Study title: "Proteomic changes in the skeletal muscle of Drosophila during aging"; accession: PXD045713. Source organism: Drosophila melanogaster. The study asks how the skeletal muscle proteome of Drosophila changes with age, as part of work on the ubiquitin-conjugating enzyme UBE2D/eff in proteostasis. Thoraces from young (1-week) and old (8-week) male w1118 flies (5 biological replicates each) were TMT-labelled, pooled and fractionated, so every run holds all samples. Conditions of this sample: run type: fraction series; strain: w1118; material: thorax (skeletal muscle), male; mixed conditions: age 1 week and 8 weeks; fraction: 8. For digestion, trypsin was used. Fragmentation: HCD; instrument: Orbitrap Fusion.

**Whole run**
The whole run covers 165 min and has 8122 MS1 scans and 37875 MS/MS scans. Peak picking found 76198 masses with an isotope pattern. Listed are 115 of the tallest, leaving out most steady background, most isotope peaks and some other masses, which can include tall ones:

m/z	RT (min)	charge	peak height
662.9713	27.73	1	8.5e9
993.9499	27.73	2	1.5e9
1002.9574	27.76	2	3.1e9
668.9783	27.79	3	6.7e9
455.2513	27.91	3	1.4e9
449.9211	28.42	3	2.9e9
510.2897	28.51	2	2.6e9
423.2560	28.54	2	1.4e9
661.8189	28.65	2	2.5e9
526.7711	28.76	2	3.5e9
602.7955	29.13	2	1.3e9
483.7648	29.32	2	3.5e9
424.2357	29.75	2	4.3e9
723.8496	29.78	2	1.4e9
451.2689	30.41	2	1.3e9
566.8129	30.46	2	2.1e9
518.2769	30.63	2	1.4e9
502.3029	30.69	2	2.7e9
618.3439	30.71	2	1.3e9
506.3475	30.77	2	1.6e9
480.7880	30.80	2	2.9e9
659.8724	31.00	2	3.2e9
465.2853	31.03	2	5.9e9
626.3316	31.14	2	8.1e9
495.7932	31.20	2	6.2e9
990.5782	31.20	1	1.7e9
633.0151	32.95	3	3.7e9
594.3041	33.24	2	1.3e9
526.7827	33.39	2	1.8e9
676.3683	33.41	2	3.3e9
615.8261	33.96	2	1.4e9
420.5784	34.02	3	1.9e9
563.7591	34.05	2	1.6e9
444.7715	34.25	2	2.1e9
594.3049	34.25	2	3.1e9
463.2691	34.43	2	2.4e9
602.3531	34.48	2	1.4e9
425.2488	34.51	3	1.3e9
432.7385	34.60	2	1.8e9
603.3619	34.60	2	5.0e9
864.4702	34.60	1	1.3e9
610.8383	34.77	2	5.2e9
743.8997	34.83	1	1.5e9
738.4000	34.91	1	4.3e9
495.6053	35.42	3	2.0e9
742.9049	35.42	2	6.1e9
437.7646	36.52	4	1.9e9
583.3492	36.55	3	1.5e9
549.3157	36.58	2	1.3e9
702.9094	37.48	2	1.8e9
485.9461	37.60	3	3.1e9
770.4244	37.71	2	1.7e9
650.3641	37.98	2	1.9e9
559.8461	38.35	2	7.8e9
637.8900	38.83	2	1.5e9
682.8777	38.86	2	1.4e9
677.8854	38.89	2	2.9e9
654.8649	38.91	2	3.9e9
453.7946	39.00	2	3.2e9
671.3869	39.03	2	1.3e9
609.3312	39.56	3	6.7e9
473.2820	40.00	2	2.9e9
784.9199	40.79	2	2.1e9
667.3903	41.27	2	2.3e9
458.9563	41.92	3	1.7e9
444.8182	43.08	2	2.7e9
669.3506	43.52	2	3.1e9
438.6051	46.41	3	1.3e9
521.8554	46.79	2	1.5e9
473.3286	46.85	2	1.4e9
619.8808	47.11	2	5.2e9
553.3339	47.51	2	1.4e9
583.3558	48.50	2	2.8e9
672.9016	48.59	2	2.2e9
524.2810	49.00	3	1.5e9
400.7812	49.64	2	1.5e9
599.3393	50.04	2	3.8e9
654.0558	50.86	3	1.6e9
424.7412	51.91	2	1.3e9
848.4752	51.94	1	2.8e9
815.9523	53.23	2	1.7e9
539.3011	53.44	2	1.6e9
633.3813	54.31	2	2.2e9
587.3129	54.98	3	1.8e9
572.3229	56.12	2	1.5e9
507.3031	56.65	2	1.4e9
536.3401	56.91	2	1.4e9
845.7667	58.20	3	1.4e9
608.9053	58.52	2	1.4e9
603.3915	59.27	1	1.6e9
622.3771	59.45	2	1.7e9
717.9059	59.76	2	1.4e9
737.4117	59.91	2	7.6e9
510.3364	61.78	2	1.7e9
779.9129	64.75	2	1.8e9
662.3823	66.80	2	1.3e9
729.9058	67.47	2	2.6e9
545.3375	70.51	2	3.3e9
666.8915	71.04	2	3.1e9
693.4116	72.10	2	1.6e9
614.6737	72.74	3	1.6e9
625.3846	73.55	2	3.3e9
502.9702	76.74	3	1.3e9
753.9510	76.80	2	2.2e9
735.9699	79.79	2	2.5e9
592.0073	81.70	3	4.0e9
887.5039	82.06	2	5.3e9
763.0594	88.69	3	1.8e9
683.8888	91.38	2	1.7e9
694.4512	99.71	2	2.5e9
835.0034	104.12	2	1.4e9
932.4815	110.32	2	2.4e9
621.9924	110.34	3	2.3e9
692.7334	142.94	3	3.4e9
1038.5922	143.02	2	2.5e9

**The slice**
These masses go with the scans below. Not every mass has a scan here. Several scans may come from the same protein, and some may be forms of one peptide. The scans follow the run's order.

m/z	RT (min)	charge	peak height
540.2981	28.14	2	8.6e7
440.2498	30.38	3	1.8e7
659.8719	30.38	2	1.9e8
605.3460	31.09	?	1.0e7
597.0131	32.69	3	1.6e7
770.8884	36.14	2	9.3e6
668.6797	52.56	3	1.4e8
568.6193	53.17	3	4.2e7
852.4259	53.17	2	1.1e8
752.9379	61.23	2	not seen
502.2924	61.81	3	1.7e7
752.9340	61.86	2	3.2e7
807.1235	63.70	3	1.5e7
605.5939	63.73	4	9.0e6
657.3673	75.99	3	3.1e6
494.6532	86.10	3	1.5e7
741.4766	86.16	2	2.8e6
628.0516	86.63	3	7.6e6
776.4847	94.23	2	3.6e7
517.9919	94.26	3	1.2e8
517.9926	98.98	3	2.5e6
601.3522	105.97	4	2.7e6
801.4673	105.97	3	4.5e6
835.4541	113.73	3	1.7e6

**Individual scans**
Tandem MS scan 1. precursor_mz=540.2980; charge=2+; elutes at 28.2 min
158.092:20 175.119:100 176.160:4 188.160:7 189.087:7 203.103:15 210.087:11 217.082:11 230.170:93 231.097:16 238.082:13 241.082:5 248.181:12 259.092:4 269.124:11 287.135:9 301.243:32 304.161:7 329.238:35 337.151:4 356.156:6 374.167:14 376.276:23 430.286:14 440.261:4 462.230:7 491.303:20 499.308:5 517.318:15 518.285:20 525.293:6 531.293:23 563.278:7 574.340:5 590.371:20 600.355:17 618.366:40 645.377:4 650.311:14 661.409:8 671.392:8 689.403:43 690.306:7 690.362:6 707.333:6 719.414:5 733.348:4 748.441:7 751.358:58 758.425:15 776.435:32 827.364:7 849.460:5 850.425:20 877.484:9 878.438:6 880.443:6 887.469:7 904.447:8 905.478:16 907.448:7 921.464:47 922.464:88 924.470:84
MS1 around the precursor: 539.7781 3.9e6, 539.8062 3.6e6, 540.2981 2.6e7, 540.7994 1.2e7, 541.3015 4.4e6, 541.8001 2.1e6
Fragment annotation: 175.119 y1 +R, 304.161 y2 +E, 462.230 y4 +AS, 563.278 y5 +T, 650.311 y6 +S, 751.358 y7 +T, 329.238 b1 +[+229.1629]-V, 430.286 b2 +T, 517.318 b3 +S, 618.366 b4 +T, 689.403 b5 +A, 776.435 b6 +S, 905.478 b7 +E, 158.092 y1-NH3, 287.135 y2-NH3, 374.167 y3-NH3, 733.348 y7-H2O, 499.308 b3-H2O, 600.355 b4-H2O, 671.392 b5-H2O, 758.425 b6-H2O, 887.469 b7-H2O, 301.243 a1, 590.371 a4, 661.409 a5, 748.441 a6, 877.484 a7, 531.293 parent-H2O^2+, 189.087 internal TS, 217.082 internal SE, 230.170 intact tag
Likeliest peptide: [+229.1629]-VTSTASER
Probability: 99%
Source protein: Microtubule-associated protein futsch (futsch, Q9W596)

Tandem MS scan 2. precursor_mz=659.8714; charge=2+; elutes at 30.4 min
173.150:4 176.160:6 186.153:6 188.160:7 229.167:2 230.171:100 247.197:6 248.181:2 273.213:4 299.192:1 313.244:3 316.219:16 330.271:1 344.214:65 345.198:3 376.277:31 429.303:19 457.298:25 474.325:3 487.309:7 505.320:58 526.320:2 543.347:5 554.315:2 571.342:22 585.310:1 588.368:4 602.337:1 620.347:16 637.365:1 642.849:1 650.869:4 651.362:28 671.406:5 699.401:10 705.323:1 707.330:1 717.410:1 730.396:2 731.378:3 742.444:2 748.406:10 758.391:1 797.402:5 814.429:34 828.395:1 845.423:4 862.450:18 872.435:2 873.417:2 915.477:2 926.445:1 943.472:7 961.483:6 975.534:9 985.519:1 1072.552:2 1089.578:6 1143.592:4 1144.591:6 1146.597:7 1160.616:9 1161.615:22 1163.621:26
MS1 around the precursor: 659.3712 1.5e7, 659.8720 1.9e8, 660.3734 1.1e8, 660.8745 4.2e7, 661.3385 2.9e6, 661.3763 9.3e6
Fragment annotation: 376.277 y1 +K[+229.1629], 505.320 y2 +E, 620.347 y3 +D, 748.406 y4 +Q, 862.450 y5 +N, 975.534 y6 +L, 344.214 b1 +[+229.1629]-N, 457.298 b2 +L, 571.342 b3 +N, 699.401 b4 +Q, 814.429 b5 +D, 943.472 b6 +E, 487.309 y2-H2O, 602.337 y3-H2O, 730.396 y4-H2O, 731.378 y4-NH3, 845.423 y5-NH3, 554.315 b3-NH3, 797.402 b5-NH3, 926.445 b6-NH3, 316.219 a1, 429.303 a2, 543.347 a3, 671.406 a4, 915.477 a6, 650.869 parent-H2O^2+, 651.362 parent-NH3^2+, 230.171 intact tag
Likeliest peptide: [+229.1629]-NLNQDEK[+229.1629]
Probability: 99%
Source protein: CAP, isoform AC (CAP, A0A6M3QH40)

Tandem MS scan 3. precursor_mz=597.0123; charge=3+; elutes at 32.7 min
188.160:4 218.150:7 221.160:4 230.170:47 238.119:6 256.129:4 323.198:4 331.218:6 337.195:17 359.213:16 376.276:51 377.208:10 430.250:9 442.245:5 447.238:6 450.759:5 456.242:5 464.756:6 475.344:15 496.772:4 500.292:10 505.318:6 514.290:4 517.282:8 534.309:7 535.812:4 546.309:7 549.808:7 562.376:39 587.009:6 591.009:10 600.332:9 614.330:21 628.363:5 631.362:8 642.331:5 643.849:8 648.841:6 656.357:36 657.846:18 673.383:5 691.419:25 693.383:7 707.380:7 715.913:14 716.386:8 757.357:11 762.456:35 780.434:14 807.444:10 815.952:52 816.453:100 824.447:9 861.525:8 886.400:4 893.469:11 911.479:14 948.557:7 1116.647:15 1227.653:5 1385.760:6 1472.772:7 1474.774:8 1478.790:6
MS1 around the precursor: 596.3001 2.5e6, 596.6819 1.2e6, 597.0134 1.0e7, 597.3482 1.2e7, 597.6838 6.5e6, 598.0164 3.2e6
Fragment annotation: 376.276 y1 +K[+229.1629], 475.344 y2 +V, 562.376 y3 +S, 691.419 y4 +E, 762.456 y5 +A, 861.525 y6 +V, 948.557 y7 +S, 1116.647 y9 +PA, 715.913 y12^2+ +ASR, 359.213 b1 +[+229.1629]-E, 430.250 b2 +A, 517.282 b3 +S, 673.383 b4 +R, 337.195 b4^2+, 464.756 b7^2+ +PAS, 514.290 b8^2+ +V, 549.808 b9^2+ +A, 1227.653 b10 +E, 614.330 b10^2+, 657.846 b11^2+ +S, 707.380 b12^2+ +V, 628.363 y10-NH3^2+, 656.357 b4-NH3, 377.208 b5-NH3^2+, 824.447 b6-NH3, 911.479 b7-NH3, 456.242 b7-NH3^2+, 648.841 b11-H2O^2+, 331.218 a1, 591.009 parent-H2O^3+, 238.119 internal PAS-H2O, 256.129 internal PAS, 230.170 intact tag
Likeliest peptide: [+229.1629]-EASRPASVAESVK[+229.1629]
Probability: 99%
Source protein: Microtubule-associated protein futsch (futsch, Q9W596)

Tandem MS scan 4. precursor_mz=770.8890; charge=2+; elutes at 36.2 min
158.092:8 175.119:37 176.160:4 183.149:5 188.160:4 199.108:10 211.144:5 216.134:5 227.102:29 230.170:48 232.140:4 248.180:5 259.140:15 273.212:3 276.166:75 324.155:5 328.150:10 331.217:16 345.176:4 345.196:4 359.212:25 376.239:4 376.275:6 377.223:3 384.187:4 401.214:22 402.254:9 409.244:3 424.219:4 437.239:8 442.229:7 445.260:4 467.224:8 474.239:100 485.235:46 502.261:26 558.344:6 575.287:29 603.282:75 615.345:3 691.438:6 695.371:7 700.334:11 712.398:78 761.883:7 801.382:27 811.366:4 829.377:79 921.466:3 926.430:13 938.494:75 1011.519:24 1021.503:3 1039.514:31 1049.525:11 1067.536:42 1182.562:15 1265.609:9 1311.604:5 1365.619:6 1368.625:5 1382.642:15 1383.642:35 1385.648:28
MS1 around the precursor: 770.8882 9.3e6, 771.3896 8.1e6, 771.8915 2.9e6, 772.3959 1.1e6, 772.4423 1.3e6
Fragment annotation: 175.119 y1 +R, 276.166 y2 +T, 502.261 y4 +PE, 615.345 y5 +L, 712.398 y6 +P, 938.494 y8 +PE, 1067.536 y9 +E, 1182.562 y10 +D, 359.212 b1 +[+229.1629]-E, 474.239 b2 +D, 603.282 b3 +E, 700.334 b4 +P, 829.377 b5 +E, 926.430 b6 +P, 1039.514 b7 +L, 1265.609 b9 +PE, 158.092 y1-NH3, 259.140 y2-NH3, 485.235 y4-NH3, 695.371 y6-NH3, 921.466 y8-NH3, 1049.525 y9-H2O, 811.366 b5-H2O, 1021.503 b7-H2O, 331.217 a1, 575.287 a3, 801.382 a5, 1011.519 a7, 761.883 parent-H2O^2+, 183.149 internal PL-CO, 199.108 internal EP-CO, 211.144 internal PL, 227.102 internal EP, 324.155 internal PEP, 328.150 internal PET, 437.239 internal PEPL, 230.170 intact tag
Likeliest peptide: [+229.1629]-EDEPEPLPETR
Probability: 99%
Source protein: Another transcription unit protein (Atu, Q94546)

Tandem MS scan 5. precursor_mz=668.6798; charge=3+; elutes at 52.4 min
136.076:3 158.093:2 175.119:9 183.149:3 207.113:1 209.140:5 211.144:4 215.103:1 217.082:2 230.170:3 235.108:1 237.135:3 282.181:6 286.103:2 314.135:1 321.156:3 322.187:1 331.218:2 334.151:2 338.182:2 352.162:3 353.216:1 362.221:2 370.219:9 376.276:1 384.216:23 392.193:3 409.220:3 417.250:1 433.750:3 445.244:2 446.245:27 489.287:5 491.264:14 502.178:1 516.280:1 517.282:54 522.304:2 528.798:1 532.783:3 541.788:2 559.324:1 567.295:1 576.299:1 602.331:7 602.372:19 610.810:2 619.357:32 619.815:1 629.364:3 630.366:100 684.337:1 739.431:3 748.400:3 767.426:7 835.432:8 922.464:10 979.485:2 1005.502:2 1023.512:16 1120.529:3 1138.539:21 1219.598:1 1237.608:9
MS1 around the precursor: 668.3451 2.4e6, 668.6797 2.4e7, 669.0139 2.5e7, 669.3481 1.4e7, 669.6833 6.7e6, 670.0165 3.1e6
Fragment annotation: 175.119 y1 +R, 338.182 y2 +Y, 409.220 y3 +A, 522.304 y4 +L, 619.357 y5 +P, 748.400 y6 +E, 835.432 y7 +S, 922.464 y8 +S, 1023.512 y9 +T, 1138.539 y10 +D, 1237.608 y11 +V, 331.218 b1 +[+229.1629]-T, 446.245 b2 +D, 517.282 b3 +A, 630.366 b4 +L, 767.426 b5 +H, 384.216 b5^2+, 433.750 b6^2+ +V, 491.264 b7^2+ +D, 541.788 b8^2+ +T, 158.093 y1-NH3, 321.156 y2-NH3, 392.193 y3-NH3, 602.331 y5-NH3, 1005.502 y9-H2O, 1120.529 y10-H2O, 1219.598 y11-H2O, 532.783 b8-H2O^2+, 576.299 b9-H2O^2+, 619.815 b10-H2O^2+, 684.337 b11-H2O^2+, 489.287 a3, 602.372 a4, 739.431 a5, 183.149 internal PL-CO, 207.113 internal AY-CO, 209.140 internal HV-CO, 211.144 internal PL, 215.103 internal VD, 217.082 internal DT, 235.108 internal AY, 237.135 internal HV, 282.181 internal PLA, 314.135 internal SEP, 322.187 internal ALH, 352.162 internal HVD, 445.244 internal PLAY, 136.076 Y immonium, 230.170 intact tag
Likeliest peptide: [+229.1629]-TDALHVDTSSEPLAYR
Probability: 99%
Source protein: CAP, isoform AC (CAP, A0A6M3QH40)

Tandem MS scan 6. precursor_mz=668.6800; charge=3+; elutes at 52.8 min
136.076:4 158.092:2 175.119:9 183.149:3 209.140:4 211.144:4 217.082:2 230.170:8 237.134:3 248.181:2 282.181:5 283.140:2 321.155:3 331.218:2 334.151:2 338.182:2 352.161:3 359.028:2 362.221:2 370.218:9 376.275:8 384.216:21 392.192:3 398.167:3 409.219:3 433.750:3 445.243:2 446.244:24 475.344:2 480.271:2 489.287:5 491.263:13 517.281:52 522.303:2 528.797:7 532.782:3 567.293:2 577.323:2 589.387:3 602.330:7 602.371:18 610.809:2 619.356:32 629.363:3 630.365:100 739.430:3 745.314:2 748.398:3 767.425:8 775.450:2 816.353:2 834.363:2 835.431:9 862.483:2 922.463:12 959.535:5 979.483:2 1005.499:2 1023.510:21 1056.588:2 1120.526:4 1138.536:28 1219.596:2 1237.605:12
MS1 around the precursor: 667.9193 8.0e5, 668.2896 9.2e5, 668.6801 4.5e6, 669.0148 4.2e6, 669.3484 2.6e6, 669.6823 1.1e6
The same precursor as scan 5 and at about the same time. Recurring here: that scan's y4, y5, y6, y7, y8, y9, y10 and y11.
Fragment annotation: 175.119 y1 +R, 338.182 y2 +Y, 409.219 y3 +A, 522.303 y4 +L, 619.356 y5 +P, 748.398 y6 +E, 835.431 y7 +S, 922.463 y8 +S, 1023.510 y9 +T, 1138.536 y10 +D, 1237.605 y11 +V, 331.218 b1 +[+229.1629]-T, 446.244 b2 +D, 517.281 b3 +A, 630.365 b4 +L, 767.425 b5 +H, 384.216 b5^2+, 433.750 b6^2+ +V, 491.263 b7^2+ +D, 158.092 y1-NH3, 321.155 y2-NH3, 392.192 y3-NH3, 602.330 y5-NH3, 1005.499 y9-H2O, 1120.526 y10-H2O, 1219.596 y11-H2O, 532.782 b8-H2O^2+, 489.287 a3, 602.371 a4, 739.430 a5, 183.149 internal PL-CO, 209.140 internal HV-CO, 211.144 internal PL, 217.082 internal DT, 237.134 internal HV, 282.181 internal PLA, 352.161 internal HVD, 445.243 internal PLAY, 136.076 Y immonium, 230.170 intact tag
Likeliest peptide: [+229.1629]-TDALHVDTSSEPLAYR
Probability: 99%
Source protein: CAP, isoform AC (CAP, A0A6M3QH40)

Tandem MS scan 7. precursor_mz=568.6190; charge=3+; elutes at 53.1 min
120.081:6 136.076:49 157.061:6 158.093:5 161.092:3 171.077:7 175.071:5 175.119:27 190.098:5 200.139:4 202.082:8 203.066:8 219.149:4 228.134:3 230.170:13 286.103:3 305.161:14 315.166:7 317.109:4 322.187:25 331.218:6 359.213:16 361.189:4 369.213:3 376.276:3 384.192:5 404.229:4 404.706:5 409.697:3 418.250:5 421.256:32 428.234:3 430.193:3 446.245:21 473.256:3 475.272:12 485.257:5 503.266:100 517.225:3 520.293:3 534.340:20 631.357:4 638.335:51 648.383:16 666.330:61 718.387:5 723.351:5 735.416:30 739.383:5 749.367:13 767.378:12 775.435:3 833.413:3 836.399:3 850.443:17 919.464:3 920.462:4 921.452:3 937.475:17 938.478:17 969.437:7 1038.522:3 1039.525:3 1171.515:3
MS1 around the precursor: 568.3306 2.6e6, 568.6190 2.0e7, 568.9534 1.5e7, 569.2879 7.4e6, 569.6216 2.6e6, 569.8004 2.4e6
Fragment annotation: 175.119 y1 +R, 322.187 y2 +F, 421.256 y3 +V, 534.340 y4 +L, 648.383 y5 +N, 735.416 y6 +S, 850.443 y7 +D, 937.475 y8 +S, 1038.522 y9 +T, 359.213 b1 +[+229.1629]-E, 446.245 b2 +S, 503.266 b3 +G, 666.330 b4 +Y, 767.378 b5 +T, 969.437 b7 +SD, 158.093 y1-NH3, 305.161 y2-NH3, 404.229 y3-NH3, 631.357 y5-NH3, 718.387 y6-NH3, 833.413 y7-NH3, 919.464 y8-H2O, 428.234 b2-H2O, 485.257 b3-H2O, 749.367 b5-H2O, 836.399 b6-H2O, 331.218 a1, 418.250 a2, 475.272 a3, 638.335 a4, 739.383 a5, 175.071 internal SD-CO, 200.139 internal NL-CO, 202.082 internal SN, 203.066 internal SD, 228.134 internal NL, 315.166 internal SNL, 317.109 internal DSN, 430.193 internal DSNL, 120.081 F immonium, 136.076 Y immonium, 230.170 intact tag, 920.462 y8-H2O M+1, 938.478 y8 M+1, 1039.525 y9 M+1
Likeliest peptide: [+229.1629]-ESGYTSDSNLVFR
Probability: 99%
Source protein: CAP, isoform AC (CAP, A0A6M3QH40)

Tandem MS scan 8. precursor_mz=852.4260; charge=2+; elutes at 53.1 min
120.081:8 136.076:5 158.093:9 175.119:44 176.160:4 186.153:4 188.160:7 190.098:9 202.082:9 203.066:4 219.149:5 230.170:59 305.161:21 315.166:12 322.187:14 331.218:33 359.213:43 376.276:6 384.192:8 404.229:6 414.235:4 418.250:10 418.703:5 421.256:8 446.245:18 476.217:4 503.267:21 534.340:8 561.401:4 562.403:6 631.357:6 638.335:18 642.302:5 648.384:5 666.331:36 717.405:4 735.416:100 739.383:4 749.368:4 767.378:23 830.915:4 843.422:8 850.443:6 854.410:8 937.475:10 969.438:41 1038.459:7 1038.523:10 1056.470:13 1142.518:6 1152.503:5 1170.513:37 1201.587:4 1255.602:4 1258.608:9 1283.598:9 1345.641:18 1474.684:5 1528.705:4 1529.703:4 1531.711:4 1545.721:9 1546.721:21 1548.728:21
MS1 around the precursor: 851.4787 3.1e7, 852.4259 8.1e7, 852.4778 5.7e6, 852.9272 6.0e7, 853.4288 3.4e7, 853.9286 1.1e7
Same neutral mass as scan 7, in a different charge state and at about the same time. Recurring here: scan 7's y2, y3, y4, y5, y6, y7, y8 and y9.
Fragment annotation: 175.119 y1 +R, 322.187 y2 +F, 421.256 y3 +V, 534.340 y4 +L, 648.384 y5 +N, 735.416 y6 +S, 850.443 y7 +D, 937.475 y8 +S, 1038.523 y9 +T, 1201.587 y10 +Y, 1258.608 y11 +G, 1345.641 y12 +S, 359.213 b1 +[+229.1629]-E, 446.245 b2 +S, 503.267 b3 +G, 666.331 b4 +Y, 767.378 b5 +T, 854.410 b6 +S, 969.438 b7 +D, 1056.470 b8 +S, 1170.513 b9 +N, 1283.598 b10 +L, 158.093 y1-NH3, 305.161 y2-NH3, 404.229 y3-NH3, 631.357 y5-NH3, 717.405 y6-H2O, 749.368 b5-H2O, 1038.459 b8-H2O, 1152.503 b9-H2O, 331.218 a1, 418.250 a2, 638.335 a4, 739.383 a5, 1142.518 a9, 1255.602 a10, 843.422 parent-H2O^2+, 202.082 internal SN, 203.066 internal SD, 315.166 internal SNL, 414.235 internal SNLV, 120.081 F immonium, 136.076 Y immonium, 230.170 intact tag
Likeliest peptide: [+229.1629]-ESGYTSDSNLVFR
Probability: 99%
Source protein: CAP, isoform AC (CAP, A0A6M3QH40)

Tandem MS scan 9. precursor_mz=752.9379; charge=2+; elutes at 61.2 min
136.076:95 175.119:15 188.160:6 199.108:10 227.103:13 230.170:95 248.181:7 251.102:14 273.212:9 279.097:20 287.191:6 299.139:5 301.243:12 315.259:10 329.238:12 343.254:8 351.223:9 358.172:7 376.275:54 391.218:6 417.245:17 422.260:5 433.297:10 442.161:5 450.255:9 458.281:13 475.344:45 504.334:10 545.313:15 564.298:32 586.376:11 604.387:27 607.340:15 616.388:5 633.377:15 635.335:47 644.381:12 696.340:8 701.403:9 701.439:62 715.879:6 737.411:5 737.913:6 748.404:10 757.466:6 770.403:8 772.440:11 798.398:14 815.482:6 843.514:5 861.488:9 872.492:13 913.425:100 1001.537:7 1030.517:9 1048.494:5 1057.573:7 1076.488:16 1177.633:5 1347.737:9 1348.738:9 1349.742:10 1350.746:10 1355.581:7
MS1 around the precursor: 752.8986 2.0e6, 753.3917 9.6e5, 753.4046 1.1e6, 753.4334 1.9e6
Fragment annotation: 376.275 y1 +K[+229.1629], 433.297 y2 +G, 504.334 y3 +A, 633.377 y4 +E, 748.404 y5 +D, 861.488 y6 +I, 329.238 b1 +[+229.1629]-V, 458.281 b2 +E, 545.313 b3 +S, 644.381 b4 +V, 757.466 b5 +I, 872.492 b6 +D, 1001.537 b7 +E, 301.243 a1, 616.388 a4, 230.170 intact tag
Likeliest peptide: [+229.1629]-VESVIDEAGK[+229.1629]
Probability: 99%
Source protein: Microtubule-associated protein futsch (futsch, Q9W596)

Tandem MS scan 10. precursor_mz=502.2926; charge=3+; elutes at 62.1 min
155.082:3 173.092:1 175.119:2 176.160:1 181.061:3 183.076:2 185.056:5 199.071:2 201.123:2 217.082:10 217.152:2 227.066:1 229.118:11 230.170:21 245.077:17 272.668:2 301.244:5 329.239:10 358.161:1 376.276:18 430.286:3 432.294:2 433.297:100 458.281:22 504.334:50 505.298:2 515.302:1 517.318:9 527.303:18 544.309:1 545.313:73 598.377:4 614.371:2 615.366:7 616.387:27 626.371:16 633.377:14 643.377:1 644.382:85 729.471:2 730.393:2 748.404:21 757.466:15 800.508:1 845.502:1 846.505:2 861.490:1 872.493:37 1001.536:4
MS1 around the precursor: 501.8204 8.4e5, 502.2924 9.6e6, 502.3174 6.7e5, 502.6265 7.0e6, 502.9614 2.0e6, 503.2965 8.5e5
The same neutral mass as scan 9, in a different charge state. Recurring here: that scan's b6, b7, y1, y2, y3, y4, y5 and y6.
Fragment annotation: 376.276 y1 +K[+229.1629], 433.297 y2 +G, 217.152 y2^2+, 504.334 y3 +A, 633.377 y4 +E, 748.404 y5 +D, 861.490 y6 +I, 329.239 b1 +[+229.1629]-V, 458.281 b2 +E, 545.313 b3 +S, 644.382 b4 +V, 757.466 b5 +I, 872.493 b6 +D, 1001.536 b7 +E, 615.366 y4-H2O, 730.393 y5-H2O, 527.303 b3-H2O, 626.371 b4-H2O, 301.244 a1, 430.286 a2, 517.318 a3, 616.387 a4, 729.471 a5, 199.071 internal ES-H2O, 201.123 internal ID-CO, 217.082 internal ES, 227.066 internal DE-H2O, 229.118 internal ID, 245.077 internal DE, 358.161 internal IDE, 230.170 intact tag
Likeliest peptide: [+229.1629]-VESVIDEAGK[+229.1629]
Probability: 99%
Source protein: Microtubule-associated protein futsch (futsch, Q9W596)

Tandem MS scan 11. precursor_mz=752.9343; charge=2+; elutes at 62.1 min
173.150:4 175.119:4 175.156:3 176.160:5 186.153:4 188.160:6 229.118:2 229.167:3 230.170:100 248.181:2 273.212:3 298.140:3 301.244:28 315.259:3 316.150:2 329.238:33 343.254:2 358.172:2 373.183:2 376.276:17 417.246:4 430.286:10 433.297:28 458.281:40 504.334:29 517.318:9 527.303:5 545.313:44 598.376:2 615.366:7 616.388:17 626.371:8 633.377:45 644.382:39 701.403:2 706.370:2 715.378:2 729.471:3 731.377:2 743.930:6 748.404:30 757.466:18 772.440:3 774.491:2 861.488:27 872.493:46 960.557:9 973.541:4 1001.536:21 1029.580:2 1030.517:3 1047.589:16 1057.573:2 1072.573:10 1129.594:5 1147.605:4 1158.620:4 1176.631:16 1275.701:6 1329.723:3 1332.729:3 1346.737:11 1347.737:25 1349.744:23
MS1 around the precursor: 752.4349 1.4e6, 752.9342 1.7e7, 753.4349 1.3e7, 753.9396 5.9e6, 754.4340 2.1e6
Same neutral mass as scan 10, in a different charge state and at about the same time. The peaks in common include scan 10's b6, b7, y1, y2, y3, y4, y5 and y6.
Fragment annotation: 376.276 y1 +K[+229.1629], 433.297 y2 +G, 504.334 y3 +A, 633.377 y4 +E, 748.404 y5 +D, 861.488 y6 +I, 960.557 y7 +V, 1047.589 y8 +S, 1176.631 y9 +E, 329.238 b1 +[+229.1629]-V, 458.281 b2 +E, 545.313 b3 +S, 644.382 b4 +V, 757.466 b5 +I, 872.493 b6 +D, 1001.536 b7 +E, 1072.573 b8 +A, 1129.594 b9 +G, 615.366 y4-H2O, 731.377 y5-NH3, 1029.580 y8-H2O, 1158.620 y9-H2O, 527.303 b3-H2O, 626.371 b4-H2O, 301.244 a1, 430.286 a2, 517.318 a3, 616.388 a4, 729.471 a5, 973.541 a7, 743.930 parent-H2O^2+, 229.118 internal ID, 298.140 internal ESV-H2O, 316.150 internal ESV, 230.170 intact tag
Likeliest peptide: [+229.1629]-VESVIDEAGK[+229.1629]
Probability: 99%
Source protein: Microtubule-associated protein futsch (futsch, Q9W596)

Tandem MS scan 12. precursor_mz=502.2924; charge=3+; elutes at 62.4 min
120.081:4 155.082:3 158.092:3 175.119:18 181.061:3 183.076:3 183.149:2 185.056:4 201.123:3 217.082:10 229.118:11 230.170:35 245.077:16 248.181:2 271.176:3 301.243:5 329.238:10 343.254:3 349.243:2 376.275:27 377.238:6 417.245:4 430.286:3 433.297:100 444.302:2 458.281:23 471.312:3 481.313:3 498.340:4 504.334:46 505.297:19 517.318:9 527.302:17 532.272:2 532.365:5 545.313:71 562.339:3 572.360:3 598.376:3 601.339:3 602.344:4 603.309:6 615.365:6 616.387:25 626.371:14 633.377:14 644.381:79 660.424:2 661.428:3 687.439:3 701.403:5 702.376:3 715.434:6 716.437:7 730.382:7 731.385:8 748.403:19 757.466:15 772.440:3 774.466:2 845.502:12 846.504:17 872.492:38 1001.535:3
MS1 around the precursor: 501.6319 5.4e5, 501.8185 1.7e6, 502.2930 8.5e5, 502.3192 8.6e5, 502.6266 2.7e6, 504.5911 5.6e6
The same precursor as scan 10 and at about the same time. Recurring here: that scan's b5, b6, b7, y1, y2, y3, y4 and y5.
Fragment annotation: 376.275 y1 +K[+229.1629], 433.297 y2 +G, 504.334 y3 +A, 633.377 y4 +E, 748.403 y5 +D, 329.238 b1 +[+229.1629]-V, 458.281 b2 +E, 545.313 b3 +S, 644.381 b4 +V, 757.466 b5 +I, 872.492 b6 +D, 1001.535 b7 +E, 615.365 y4-H2O, 527.302 b3-H2O, 626.371 b4-H2O, 301.243 a1, 430.286 a2, 517.318 a3, 616.387 a4, 201.123 internal ID-CO, 217.082 internal ES, 229.118 internal ID, 245.077 internal DE, 230.170 intact tag
Likeliest peptide: [+229.1629]-VESVIDEAGK[+229.1629]
Probability: 99%
Source protein: Microtubule-associated protein futsch (futsch, Q9W596)

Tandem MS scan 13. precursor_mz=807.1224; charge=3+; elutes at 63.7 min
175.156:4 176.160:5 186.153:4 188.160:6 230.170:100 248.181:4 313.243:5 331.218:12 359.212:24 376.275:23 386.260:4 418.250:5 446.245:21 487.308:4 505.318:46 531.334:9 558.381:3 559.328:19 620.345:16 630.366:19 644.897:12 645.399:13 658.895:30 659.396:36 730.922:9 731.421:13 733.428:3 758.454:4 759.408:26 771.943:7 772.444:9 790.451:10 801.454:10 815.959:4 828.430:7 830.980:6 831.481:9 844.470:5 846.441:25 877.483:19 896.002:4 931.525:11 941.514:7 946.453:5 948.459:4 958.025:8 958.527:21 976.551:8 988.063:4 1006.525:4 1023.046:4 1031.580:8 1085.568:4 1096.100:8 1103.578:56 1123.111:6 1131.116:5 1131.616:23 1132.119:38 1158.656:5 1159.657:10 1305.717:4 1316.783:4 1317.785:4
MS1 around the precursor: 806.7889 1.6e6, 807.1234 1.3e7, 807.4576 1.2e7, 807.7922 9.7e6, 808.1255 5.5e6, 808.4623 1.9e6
Fragment annotation: 376.275 y1 +K[+229.1629], 505.318 y2 +E, 620.345 y3 +D, 733.428 y4 +I, 790.451 y5 +G, 877.483 y6 +S, 1006.525 y7 +E, 1103.578 y8 +P, 730.922 y9^2+ +K[+229.1629], 830.980 y11^2+ +SI, 359.212 b1 +[+229.1629]-E, 446.245 b2 +S, 559.328 b3 +L, 630.366 b4 +A, 759.408 b5 +E, 846.441 b6 +S, 1316.783 b8 +IK[+229.1629], 658.895 b8^2+, 771.943 b10^2+ +PE, 958.025 b14^2+, 487.308 y2-H2O, 772.444 y5-H2O, 1085.568 y8-H2O, 828.430 b6-H2O, 941.514 b7-H2O, 331.218 a1, 418.250 a2, 531.334 a3, 801.454 parent-NH3^3+, 558.381 internal SIK[+229.1629], 230.170 intact tag, 659.396 b8^2+ M+1, 731.421 y9^2+ M+1, 831.481 y11^2+ M+1, 1317.785 b8 M+1
Likeliest peptide: [+229.1629]-ESLAESIK[+229.1629]PESGIDEK[+229.1629]
Probability: 99%
Source protein: Microtubule-associated protein futsch (futsch, Q9W596)

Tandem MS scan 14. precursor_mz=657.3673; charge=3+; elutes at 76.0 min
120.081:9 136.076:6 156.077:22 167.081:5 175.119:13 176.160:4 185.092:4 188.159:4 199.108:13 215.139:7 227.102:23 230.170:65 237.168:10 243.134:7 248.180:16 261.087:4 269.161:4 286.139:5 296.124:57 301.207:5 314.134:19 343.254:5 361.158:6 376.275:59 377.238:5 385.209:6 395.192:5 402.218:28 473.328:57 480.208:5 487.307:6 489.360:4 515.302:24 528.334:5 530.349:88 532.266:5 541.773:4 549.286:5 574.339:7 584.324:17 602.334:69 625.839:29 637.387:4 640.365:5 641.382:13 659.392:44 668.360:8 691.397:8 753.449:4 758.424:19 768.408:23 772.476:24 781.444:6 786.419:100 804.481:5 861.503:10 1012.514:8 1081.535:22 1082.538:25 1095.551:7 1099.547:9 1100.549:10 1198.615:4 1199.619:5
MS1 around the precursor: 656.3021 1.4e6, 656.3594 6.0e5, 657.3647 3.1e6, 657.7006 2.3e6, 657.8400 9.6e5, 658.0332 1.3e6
Fragment annotation: 376.275 y1 +K[+229.1629], 473.328 y2 +P, 237.168 y2^2+, 530.349 y3 +G, 659.392 y4 +E, 772.476 y5 +L, 402.218 b2 +[+229.1629]-GD, 515.302 b3 +I, 602.334 b4 +S, 786.419 b6 +PS, 1012.514 b8 +PE, 1099.547 b9 +S, 1198.615 b10 +V, 641.382 y4-H2O, 584.324 b4-H2O, 768.408 b6-H2O, 1081.535 b9-H2O, 487.307 a3, 574.339 a4, 758.424 a6, 167.081 internal SP-H2O, 185.092 internal SP, 199.108 internal PE-CO, 215.139 internal LE-CO, 227.102 internal PE, 243.134 internal LE, 296.124 internal SPE-H2O, 314.134 internal SPE, 385.209 internal ISPS, 230.170 intact tag, 1082.538 b9-H2O M+1, 1100.549 b9 M+1, 1199.619 b10 M+1
Likeliest peptide: [+229.1629]-GDISPSPESVLEGPK[+229.1629]
Probability: 99%
Source protein: Microtubule-associated protein futsch (futsch, Q9W596)

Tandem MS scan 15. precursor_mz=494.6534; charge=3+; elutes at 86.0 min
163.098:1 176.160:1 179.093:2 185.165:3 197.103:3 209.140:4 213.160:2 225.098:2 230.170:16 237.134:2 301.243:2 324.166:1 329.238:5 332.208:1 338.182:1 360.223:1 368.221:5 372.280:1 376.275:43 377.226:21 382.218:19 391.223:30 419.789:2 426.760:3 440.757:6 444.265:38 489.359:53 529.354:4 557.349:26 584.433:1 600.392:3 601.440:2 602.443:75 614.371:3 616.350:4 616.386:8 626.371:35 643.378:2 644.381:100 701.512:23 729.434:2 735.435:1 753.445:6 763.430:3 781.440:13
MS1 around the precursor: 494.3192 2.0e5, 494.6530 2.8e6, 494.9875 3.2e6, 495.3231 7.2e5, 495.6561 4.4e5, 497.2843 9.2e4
Fragment annotation: 376.275 y1 +K[+229.1629], 489.359 y2 +L, 602.443 y3 +L, 701.512 y4 +V, 419.789 y5^2+ +H, 329.238 b1 +[+229.1629]-V, 444.265 b2 +D, 557.349 b3 +I, 644.381 b4 +S, 781.440 b5 +H, 391.223 b5^2+, 440.757 b6^2+ +V, 584.433 y3-H2O, 626.371 b4-H2O, 763.430 b5-H2O, 382.218 b5-H2O^2+, 301.243 a1, 529.354 a3, 616.386 a4, 753.445 a5, 185.165 internal VL-CO, 197.103 internal SH-CO, 209.140 internal HV-CO, 213.160 internal VL, 225.098 internal SH, 237.134 internal HV, 324.166 internal SHV, 338.182 internal ISH, 230.170 intact tag
Likeliest peptide: [+229.1629]-VDISHVLLK[+229.1629]
Probability: 99%
Source protein: Microtubule-associated protein futsch (futsch, Q9W596)

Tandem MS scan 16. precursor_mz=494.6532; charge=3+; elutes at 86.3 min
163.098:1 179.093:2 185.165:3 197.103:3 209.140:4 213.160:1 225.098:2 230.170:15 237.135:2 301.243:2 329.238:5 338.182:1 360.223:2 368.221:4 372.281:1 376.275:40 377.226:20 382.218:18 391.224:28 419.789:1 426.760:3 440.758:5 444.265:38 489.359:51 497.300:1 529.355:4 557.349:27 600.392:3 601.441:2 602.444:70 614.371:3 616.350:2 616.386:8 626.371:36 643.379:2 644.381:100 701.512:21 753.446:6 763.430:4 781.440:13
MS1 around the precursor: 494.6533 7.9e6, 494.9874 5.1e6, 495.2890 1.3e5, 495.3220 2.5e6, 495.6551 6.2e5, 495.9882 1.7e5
Same precursor as scan 15 and at about the same time. Recurring here: that scan's b5, b5^2+, b6^2+, y1, y2, y3, y4 and y5^2+.
Fragment annotation: 376.275 y1 +K[+229.1629], 489.359 y2 +L, 602.444 y3 +L, 701.512 y4 +V, 419.789 y5^2+ +H, 329.238 b1 +[+229.1629]-V, 444.265 b2 +D, 557.349 b3 +I, 644.381 b4 +S, 781.440 b5 +H, 391.224 b5^2+, 440.758 b6^2+ +V, 497.300 b7^2+ +L, 626.371 b4-H2O, 763.430 b5-H2O, 382.218 b5-H2O^2+, 301.243 a1, 529.355 a3, 616.386 a4, 753.446 a5, 185.165 internal VL-CO, 197.103 internal SH-CO, 209.140 internal HV-CO, 213.160 internal VL, 225.098 internal SH, 237.135 internal HV, 338.182 internal ISH, 230.170 intact tag
Likeliest peptide: [+229.1629]-VDISHVLLK[+229.1629]
Probability: 99%
Source protein: Microtubule-associated protein futsch (futsch, Q9W596)

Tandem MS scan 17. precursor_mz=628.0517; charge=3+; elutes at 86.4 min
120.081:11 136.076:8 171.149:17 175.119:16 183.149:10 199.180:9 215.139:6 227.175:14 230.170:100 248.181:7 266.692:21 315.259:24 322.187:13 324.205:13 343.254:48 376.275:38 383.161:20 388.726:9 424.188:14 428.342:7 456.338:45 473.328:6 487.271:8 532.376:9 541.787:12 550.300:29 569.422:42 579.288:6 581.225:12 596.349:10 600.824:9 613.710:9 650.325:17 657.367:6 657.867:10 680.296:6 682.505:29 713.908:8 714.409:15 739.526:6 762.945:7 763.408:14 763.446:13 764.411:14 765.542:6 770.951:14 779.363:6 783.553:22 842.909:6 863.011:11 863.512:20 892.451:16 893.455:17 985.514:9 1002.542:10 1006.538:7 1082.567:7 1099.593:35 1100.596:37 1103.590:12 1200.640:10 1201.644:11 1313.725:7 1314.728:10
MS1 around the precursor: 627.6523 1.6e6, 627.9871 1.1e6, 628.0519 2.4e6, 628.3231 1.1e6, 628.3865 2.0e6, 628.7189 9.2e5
Fragment annotation: 376.275 y1 +K[+229.1629], 532.376 y2 +R, 266.692 y2^2+, 324.205 y3^2+ +D, 388.726 y4^2+ +E, 1002.542 y6 +PE, 1099.593 y7 +P, 550.300 y7^2+, 1200.640 y8 +T, 600.824 y8^2+, 1313.725 y9 +L, 657.367 y9^2+, 713.908 y10^2+ +I, 343.254 b1 +[+229.1629]-L, 456.338 b2 +I, 569.422 b3 +I, 682.505 b4 +L, 783.553 b5 +T, 985.514 y6-NH3, 1082.567 y7-NH3, 541.787 y7-NH3^2+, 765.542 b5-H2O, 315.259 a1, 428.342 a2, 199.180 internal II-CO, 215.139 internal LT, 227.175 internal II, 230.170 intact tag, 1100.596 y7 M+1, 1201.644 y8 M+1, 1314.728 y9 M+1
Likeliest peptide: [+229.1629]-LIILTPPEEDRK[+229.1629]
Probability: 99%
Source protein: BcDNA.GH06032 (BcDNA.GH06032, Q9Y139)

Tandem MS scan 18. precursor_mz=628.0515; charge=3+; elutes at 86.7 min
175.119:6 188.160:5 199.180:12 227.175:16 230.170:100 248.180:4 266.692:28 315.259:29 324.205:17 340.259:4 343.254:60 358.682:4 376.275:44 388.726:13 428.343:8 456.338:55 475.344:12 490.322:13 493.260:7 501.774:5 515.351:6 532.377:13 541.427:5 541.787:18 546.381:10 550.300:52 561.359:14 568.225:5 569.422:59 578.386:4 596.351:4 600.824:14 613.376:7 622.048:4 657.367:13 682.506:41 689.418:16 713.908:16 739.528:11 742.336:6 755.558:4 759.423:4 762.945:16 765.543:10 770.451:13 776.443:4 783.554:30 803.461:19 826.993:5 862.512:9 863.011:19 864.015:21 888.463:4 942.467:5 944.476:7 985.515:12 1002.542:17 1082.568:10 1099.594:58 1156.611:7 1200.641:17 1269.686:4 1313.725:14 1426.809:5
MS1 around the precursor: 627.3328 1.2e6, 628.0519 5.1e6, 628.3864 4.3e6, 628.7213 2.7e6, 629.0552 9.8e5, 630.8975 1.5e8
The same precursor as scan 17 and at about the same time. The peaks in common include that scan's y6, y7, y7^2+, y8, y8^2+, y9, y9^2+ and y10^2+.
Fragment annotation: 376.275 y1 +K[+229.1629], 532.377 y2 +R, 266.692 y2^2+, 324.205 y3^2+ +D, 776.443 y4 +E, 388.726 y4^2+, 1002.542 y6 +PE, 501.774 y6^2+, 1099.594 y7 +P, 550.300 y7^2+, 1200.641 y8 +T, 600.824 y8^2+, 1313.725 y9 +L, 657.367 y9^2+, 1426.809 y10 +I, 713.908 y10^2+, 770.451 y11^2+ +I, 343.254 b1 +[+229.1629]-L, 456.338 b2 +I, 569.422 b3 +I, 682.506 b4 +L, 783.554 b5 +T, 515.351 y2-NH3, 759.423 y4-NH3, 888.463 y5-NH3, 985.515 y6-NH3, 493.260 y6-NH3^2+, 1082.568 y7-NH3, 541.787 y7-NH3^2+, 765.543 b5-H2O, 315.259 a1, 428.343 a2, 541.427 a3, 755.558 a5, 622.048 parent-H2O^3+, 199.180 internal II-CO, 227.175 internal II, 340.259 internal IIL, 568.225 internal PPEED, 230.170 intact tag
Likeliest peptide: [+229.1629]-LIILTPPEEDRK[+229.1629]
Probability: 99%
Source protein: BcDNA.GH06032 (BcDNA.GH06032, Q9Y139)

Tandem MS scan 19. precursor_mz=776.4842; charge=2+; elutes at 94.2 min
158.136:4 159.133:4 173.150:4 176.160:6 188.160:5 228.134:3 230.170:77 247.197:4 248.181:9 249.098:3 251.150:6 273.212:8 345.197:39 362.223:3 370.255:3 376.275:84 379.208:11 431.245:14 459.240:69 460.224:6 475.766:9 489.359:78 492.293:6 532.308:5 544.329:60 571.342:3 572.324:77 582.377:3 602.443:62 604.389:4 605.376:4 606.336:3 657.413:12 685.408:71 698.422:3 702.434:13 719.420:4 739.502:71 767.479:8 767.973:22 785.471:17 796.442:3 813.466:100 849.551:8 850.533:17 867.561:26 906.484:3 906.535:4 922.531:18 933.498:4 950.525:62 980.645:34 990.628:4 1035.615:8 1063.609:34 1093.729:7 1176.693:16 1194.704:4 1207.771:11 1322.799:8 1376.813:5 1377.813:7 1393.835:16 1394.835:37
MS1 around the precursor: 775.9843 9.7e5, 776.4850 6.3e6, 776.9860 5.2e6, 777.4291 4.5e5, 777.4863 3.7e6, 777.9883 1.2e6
Fragment annotation: 376.275 y1 +K[+229.1629], 489.359 y2 +L, 602.443 y3 +L, 739.502 y4 +H, 370.255 y4^2+, 867.561 y5 +Q, 980.645 y6 +L, 1093.729 y7 +I, 1207.771 y8 +N, 604.389 y8^2+, 345.197 b1 +[+229.1629]-D, 459.240 b2 +N, 572.324 b3 +I, 685.408 b4 +L, 813.466 b5 +Q, 950.525 b6 +H, 475.766 b6^2+, 1063.609 b7 +L, 532.308 b7^2+, 1176.693 b8 +L, 850.533 y5-NH3, 796.442 b5-NH3, 933.498 b6-NH3, 431.245 a2, 544.329 a3, 657.413 a4, 785.471 a5, 922.531 a6, 1035.615 a7, 767.479 parent-H2O^2+, 767.973 parent-NH3^2+, 228.134 internal NI, 251.150 internal HL, 379.208 internal LQH, 492.293 internal ILQH, 230.170 intact tag
Likeliest peptide: [+229.1629]-DNILQHLLK[+229.1629]
Probability: 99%
Source protein: Microtubule-associated protein futsch (futsch, Q9W596)

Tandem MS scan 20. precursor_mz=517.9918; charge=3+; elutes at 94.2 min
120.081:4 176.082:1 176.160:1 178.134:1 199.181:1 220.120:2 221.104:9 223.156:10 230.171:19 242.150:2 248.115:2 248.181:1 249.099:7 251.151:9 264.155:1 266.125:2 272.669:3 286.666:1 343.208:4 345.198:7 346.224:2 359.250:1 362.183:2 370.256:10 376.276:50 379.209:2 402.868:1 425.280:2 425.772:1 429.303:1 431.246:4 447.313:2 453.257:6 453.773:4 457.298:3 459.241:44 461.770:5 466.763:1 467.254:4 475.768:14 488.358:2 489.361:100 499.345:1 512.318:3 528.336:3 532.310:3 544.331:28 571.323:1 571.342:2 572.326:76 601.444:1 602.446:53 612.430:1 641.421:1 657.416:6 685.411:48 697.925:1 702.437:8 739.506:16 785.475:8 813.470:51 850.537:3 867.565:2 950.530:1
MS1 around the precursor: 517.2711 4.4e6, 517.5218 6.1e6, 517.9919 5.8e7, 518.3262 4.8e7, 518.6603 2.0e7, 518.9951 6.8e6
The same neutral mass as scan 19, at another charge and at about the same time. The peaks in common include scan 19's b6^2+, b7^2+, y1, y2, y3, y4, y4^2+ and y5.
Fragment annotation: 376.276 y1 +K[+229.1629], 489.361 y2 +L, 602.446 y3 +L, 739.506 y4 +H, 370.256 y4^2+, 867.565 y5 +Q, 345.198 b1 +[+229.1629]-D, 459.241 b2 +N, 572.326 b3 +I, 685.411 b4 +L, 813.470 b5 +Q, 950.530 b6 +H, 475.768 b6^2+, 532.310 b7^2+ +L, 359.250 y1-NH3, 850.537 y5-NH3, 425.772 y5-NH3^2+, 466.763 b6-H2O^2+, 467.254 b6-NH3^2+, 431.246 a2, 544.331 a3, 657.416 a4, 785.475 a5, 512.318 parent-NH3^3+, 223.156 internal HL-CO, 242.150 internal LQ, 251.151 internal HL, 266.125 internal QH, 379.209 internal LQH, 230.171 intact tag
Likeliest peptide: [+229.1629]-DNILQHLLK[+229.1629]
Probability: 99%
Source protein: Microtubule-associated protein futsch (futsch, Q9W596)

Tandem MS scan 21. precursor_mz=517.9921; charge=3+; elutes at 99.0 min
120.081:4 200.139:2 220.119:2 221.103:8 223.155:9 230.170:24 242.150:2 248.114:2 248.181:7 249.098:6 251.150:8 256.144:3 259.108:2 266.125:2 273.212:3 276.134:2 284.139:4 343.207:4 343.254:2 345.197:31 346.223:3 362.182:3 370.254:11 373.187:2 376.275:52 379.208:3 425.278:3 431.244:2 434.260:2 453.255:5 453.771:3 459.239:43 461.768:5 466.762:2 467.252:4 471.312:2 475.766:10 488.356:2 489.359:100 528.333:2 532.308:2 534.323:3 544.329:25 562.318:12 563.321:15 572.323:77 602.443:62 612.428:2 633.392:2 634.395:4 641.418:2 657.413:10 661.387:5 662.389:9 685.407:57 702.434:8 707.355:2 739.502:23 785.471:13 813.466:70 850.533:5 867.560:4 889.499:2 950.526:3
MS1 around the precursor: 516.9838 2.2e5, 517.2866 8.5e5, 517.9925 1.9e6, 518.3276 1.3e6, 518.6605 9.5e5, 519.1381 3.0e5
Same neutral mass as scan 19, at another charge, but 5 min later. The peaks in common include scan 19's b6^2+, b7^2+, y1, y2, y3, y4, y4^2+ and y5.
Fragment annotation: 376.275 y1 +K[+229.1629], 489.359 y2 +L, 602.443 y3 +L, 739.502 y4 +H, 370.254 y4^2+, 867.560 y5 +Q, 345.197 b1 +[+229.1629]-D, 459.239 b2 +N, 572.323 b3 +I, 685.407 b4 +L, 813.466 b5 +Q, 950.526 b6 +H, 475.766 b6^2+, 532.308 b7^2+ +L, 850.533 y5-NH3, 466.762 b6-H2O^2+, 467.252 b6-NH3^2+, 431.244 a2, 544.329 a3, 657.413 a4, 785.471 a5, 223.155 internal HL-CO, 242.150 internal LQ, 251.150 internal HL, 266.125 internal QH, 379.208 internal LQH, 230.170 intact tag
Likeliest peptide: [+229.1629]-DNILQHLLK[+229.1629]
Probability: 99%
Source protein: Microtubule-associated protein futsch (futsch, Q9W596)

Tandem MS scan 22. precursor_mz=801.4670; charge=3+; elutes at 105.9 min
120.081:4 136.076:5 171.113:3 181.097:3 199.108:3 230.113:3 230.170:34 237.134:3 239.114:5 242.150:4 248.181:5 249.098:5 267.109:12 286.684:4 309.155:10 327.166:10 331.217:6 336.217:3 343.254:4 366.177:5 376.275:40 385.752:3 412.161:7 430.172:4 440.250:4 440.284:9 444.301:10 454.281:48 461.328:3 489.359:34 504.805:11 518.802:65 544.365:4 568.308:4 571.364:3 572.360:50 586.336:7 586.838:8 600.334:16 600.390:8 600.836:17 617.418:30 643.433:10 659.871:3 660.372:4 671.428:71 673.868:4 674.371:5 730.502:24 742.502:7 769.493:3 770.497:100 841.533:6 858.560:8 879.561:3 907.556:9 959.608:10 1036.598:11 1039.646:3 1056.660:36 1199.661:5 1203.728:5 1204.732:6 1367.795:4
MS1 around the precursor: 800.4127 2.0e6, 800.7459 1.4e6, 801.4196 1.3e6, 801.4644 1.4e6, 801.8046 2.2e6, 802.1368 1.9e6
Fragment annotation: 376.275 y1 +K[+229.1629], 489.359 y2 +L, 617.418 y3 +Q, 730.502 y4 +L, 858.560 y5 +Q, 959.608 y6 +T, 1056.660 y7 +P, 1203.728 y8 +F, 331.217 b1 +[+229.1629]-T, 444.301 b2 +L, 572.360 b3 +Q, 671.428 b4 +V, 770.497 b5 +V, 907.556 b6 +H, 454.281 b6^2+, 1036.598 b7 +E, 518.802 b7^2+, 1199.661 b8 +Y, 600.334 b8^2+, 673.868 b9^2+ +F, 600.390 y3-NH3, 841.533 y5-NH3, 544.365 a3, 643.433 a4, 742.502 a5, 879.561 a6, 171.113 internal PT-CO, 181.097 internal PT-H2O, 199.108 internal PT, 230.113 internal TQ, 237.134 internal VH, 239.114 internal HE-CO, 242.150 internal LQ, 249.098 internal HE-H2O, 267.109 internal HE, 309.155 internal PTQ-H2O, 327.166 internal PTQ, 366.177 internal VHE, 412.161 internal HEY-H2O, 430.172 internal HEY, 440.250 internal PTQL, 440.284 internal LQVV, 568.308 internal PTQLQ, 120.081 F immonium, 136.076 Y immonium, 230.170 intact tag, 600.836 b8^2+ M+1, 674.371 b9^2+ M+1, 1204.732 y8 M+1
Likeliest peptide: [+229.1629]-TLQVVHEYFPTQLQLK[+229.1629]
Probability: 99%
Source protein: CLIP-associating protein (chb, Q9NBD7)

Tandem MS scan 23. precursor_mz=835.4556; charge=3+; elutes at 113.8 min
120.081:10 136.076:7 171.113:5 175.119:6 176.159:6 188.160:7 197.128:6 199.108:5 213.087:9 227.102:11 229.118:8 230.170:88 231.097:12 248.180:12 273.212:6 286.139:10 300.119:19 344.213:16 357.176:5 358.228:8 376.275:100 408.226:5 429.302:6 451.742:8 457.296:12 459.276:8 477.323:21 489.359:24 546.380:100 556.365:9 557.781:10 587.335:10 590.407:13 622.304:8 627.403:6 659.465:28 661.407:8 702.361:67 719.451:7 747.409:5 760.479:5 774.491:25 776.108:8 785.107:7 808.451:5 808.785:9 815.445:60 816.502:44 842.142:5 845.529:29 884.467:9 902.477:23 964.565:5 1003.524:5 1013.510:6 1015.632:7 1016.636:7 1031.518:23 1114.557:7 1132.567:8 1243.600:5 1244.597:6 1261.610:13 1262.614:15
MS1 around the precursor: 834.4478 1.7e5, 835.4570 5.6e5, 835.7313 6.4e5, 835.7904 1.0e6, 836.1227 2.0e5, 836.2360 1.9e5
Fragment annotation: 376.275 y1 +K[+229.1629], 489.359 y2 +L, 546.380 y3 +G, 659.465 y4 +L, 774.491 y5 +D, 845.529 y6 +A, 1015.632 y8 +GL, 358.228 b1 +[+229.1629]-Q, 459.276 b2 +T, 587.335 b3 +Q, 702.361 b4 +D, 815.445 b5 +I, 902.477 b6 +S, 1031.518 b7 +E, 1132.567 b8 +T, 1261.610 b9 +E, 884.467 b6-H2O, 1013.510 b7-H2O, 1114.557 b8-H2O, 1243.600 b9-H2O, 1003.524 a7, 171.113 internal GL, 213.087 internal ET-H2O, 229.118 internal DI, 231.097 internal ET, 286.139 internal LDG, 357.176 internal QDI, 230.170 intact tag, 1016.636 y8 M+1, 1244.597 b9-H2O M+1, 1262.614 b9 M+1
Likeliest peptide: [+229.1629]-QTQDISETELDGLADLGLK[+229.1629]
Probability: 99%
Source protein: EG:171D11.6 protein (EG:171D11.6, O46060)

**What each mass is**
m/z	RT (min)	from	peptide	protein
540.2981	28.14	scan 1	[+229.1629]-VTSTASER	futsch
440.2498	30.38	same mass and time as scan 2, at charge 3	[+229.1629]-NLNQDEK[+229.1629]	CAP
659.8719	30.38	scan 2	[+229.1629]-NLNQDEK[+229.1629]	CAP
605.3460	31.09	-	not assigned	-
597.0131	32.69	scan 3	[+229.1629]-EASRPASVAESVK[+229.1629]	futsch
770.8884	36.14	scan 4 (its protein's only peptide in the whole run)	[+229.1629]-EDEPEPLPETR	Atu (rests on one peptide)
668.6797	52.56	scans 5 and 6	[+229.1629]-TDALHVDTSSEPLAYR	CAP
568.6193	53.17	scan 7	[+229.1629]-ESGYTSDSNLVFR	CAP
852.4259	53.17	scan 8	[+229.1629]-ESGYTSDSNLVFR	CAP
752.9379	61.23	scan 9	[+229.1629]-VESVIDEAGK[+229.1629]	futsch
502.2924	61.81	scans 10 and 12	[+229.1629]-VESVIDEAGK[+229.1629]	futsch
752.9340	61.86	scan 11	[+229.1629]-VESVIDEAGK[+229.1629]	futsch
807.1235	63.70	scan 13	[+229.1629]-ESLAESIK[+229.1629]PESGIDEK[+229.1629]	futsch
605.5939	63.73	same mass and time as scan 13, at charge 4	[+229.1629]-ESLAESIK[+229.1629]PESGIDEK[+229.1629]	futsch
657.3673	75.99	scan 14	[+229.1629]-GDISPSPESVLEGPK[+229.1629]	futsch
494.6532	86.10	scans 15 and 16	[+229.1629]-VDISHVLLK[+229.1629]	futsch
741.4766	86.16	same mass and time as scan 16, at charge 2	[+229.1629]-VDISHVLLK[+229.1629]	futsch
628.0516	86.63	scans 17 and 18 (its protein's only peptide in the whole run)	[+229.1629]-LIILTPPEEDRK[+229.1629]	BcDNA.GH06032 (Q9Y139) (rests on one peptide)
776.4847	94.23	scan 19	[+229.1629]-DNILQHLLK[+229.1629]	futsch
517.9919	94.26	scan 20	[+229.1629]-DNILQHLLK[+229.1629]	futsch
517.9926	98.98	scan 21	[+229.1629]-DNILQHLLK[+229.1629]	futsch
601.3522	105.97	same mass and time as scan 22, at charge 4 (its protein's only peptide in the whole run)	[+229.1629]-TLQVVHEYFPTQLQLK[+229.1629]	chb (rests on one peptide)
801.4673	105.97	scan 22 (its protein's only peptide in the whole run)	[+229.1629]-TLQVVHEYFPTQLQLK[+229.1629]	chb (rests on one peptide)
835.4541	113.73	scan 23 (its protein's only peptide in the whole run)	[+229.1629]-QTQDISETELDGLADLGLK[+229.1629]	EG:171D11.6 (rests on one peptide)

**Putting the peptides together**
- Scans 1, 3, 9, 10, 11, 12, 13, 14, 15, 16, 19, 20 and 21: 7 peptides of Microtubule-associated protein futsch (futsch, Q9W596). These scans cover residues 133-141, 861-868, 1359-1367, 1607-1622, 2031-2043, 2930-2944 and 2998-3007 of its 5495 residues.
- Scans 2, 5, 6, 7 and 8: 3 peptides of CAP, isoform AC (CAP, A0A6M3QH40). These scans cover residues 2058-2064, 2138-2150 and 2500-2515 of its 2568 residues.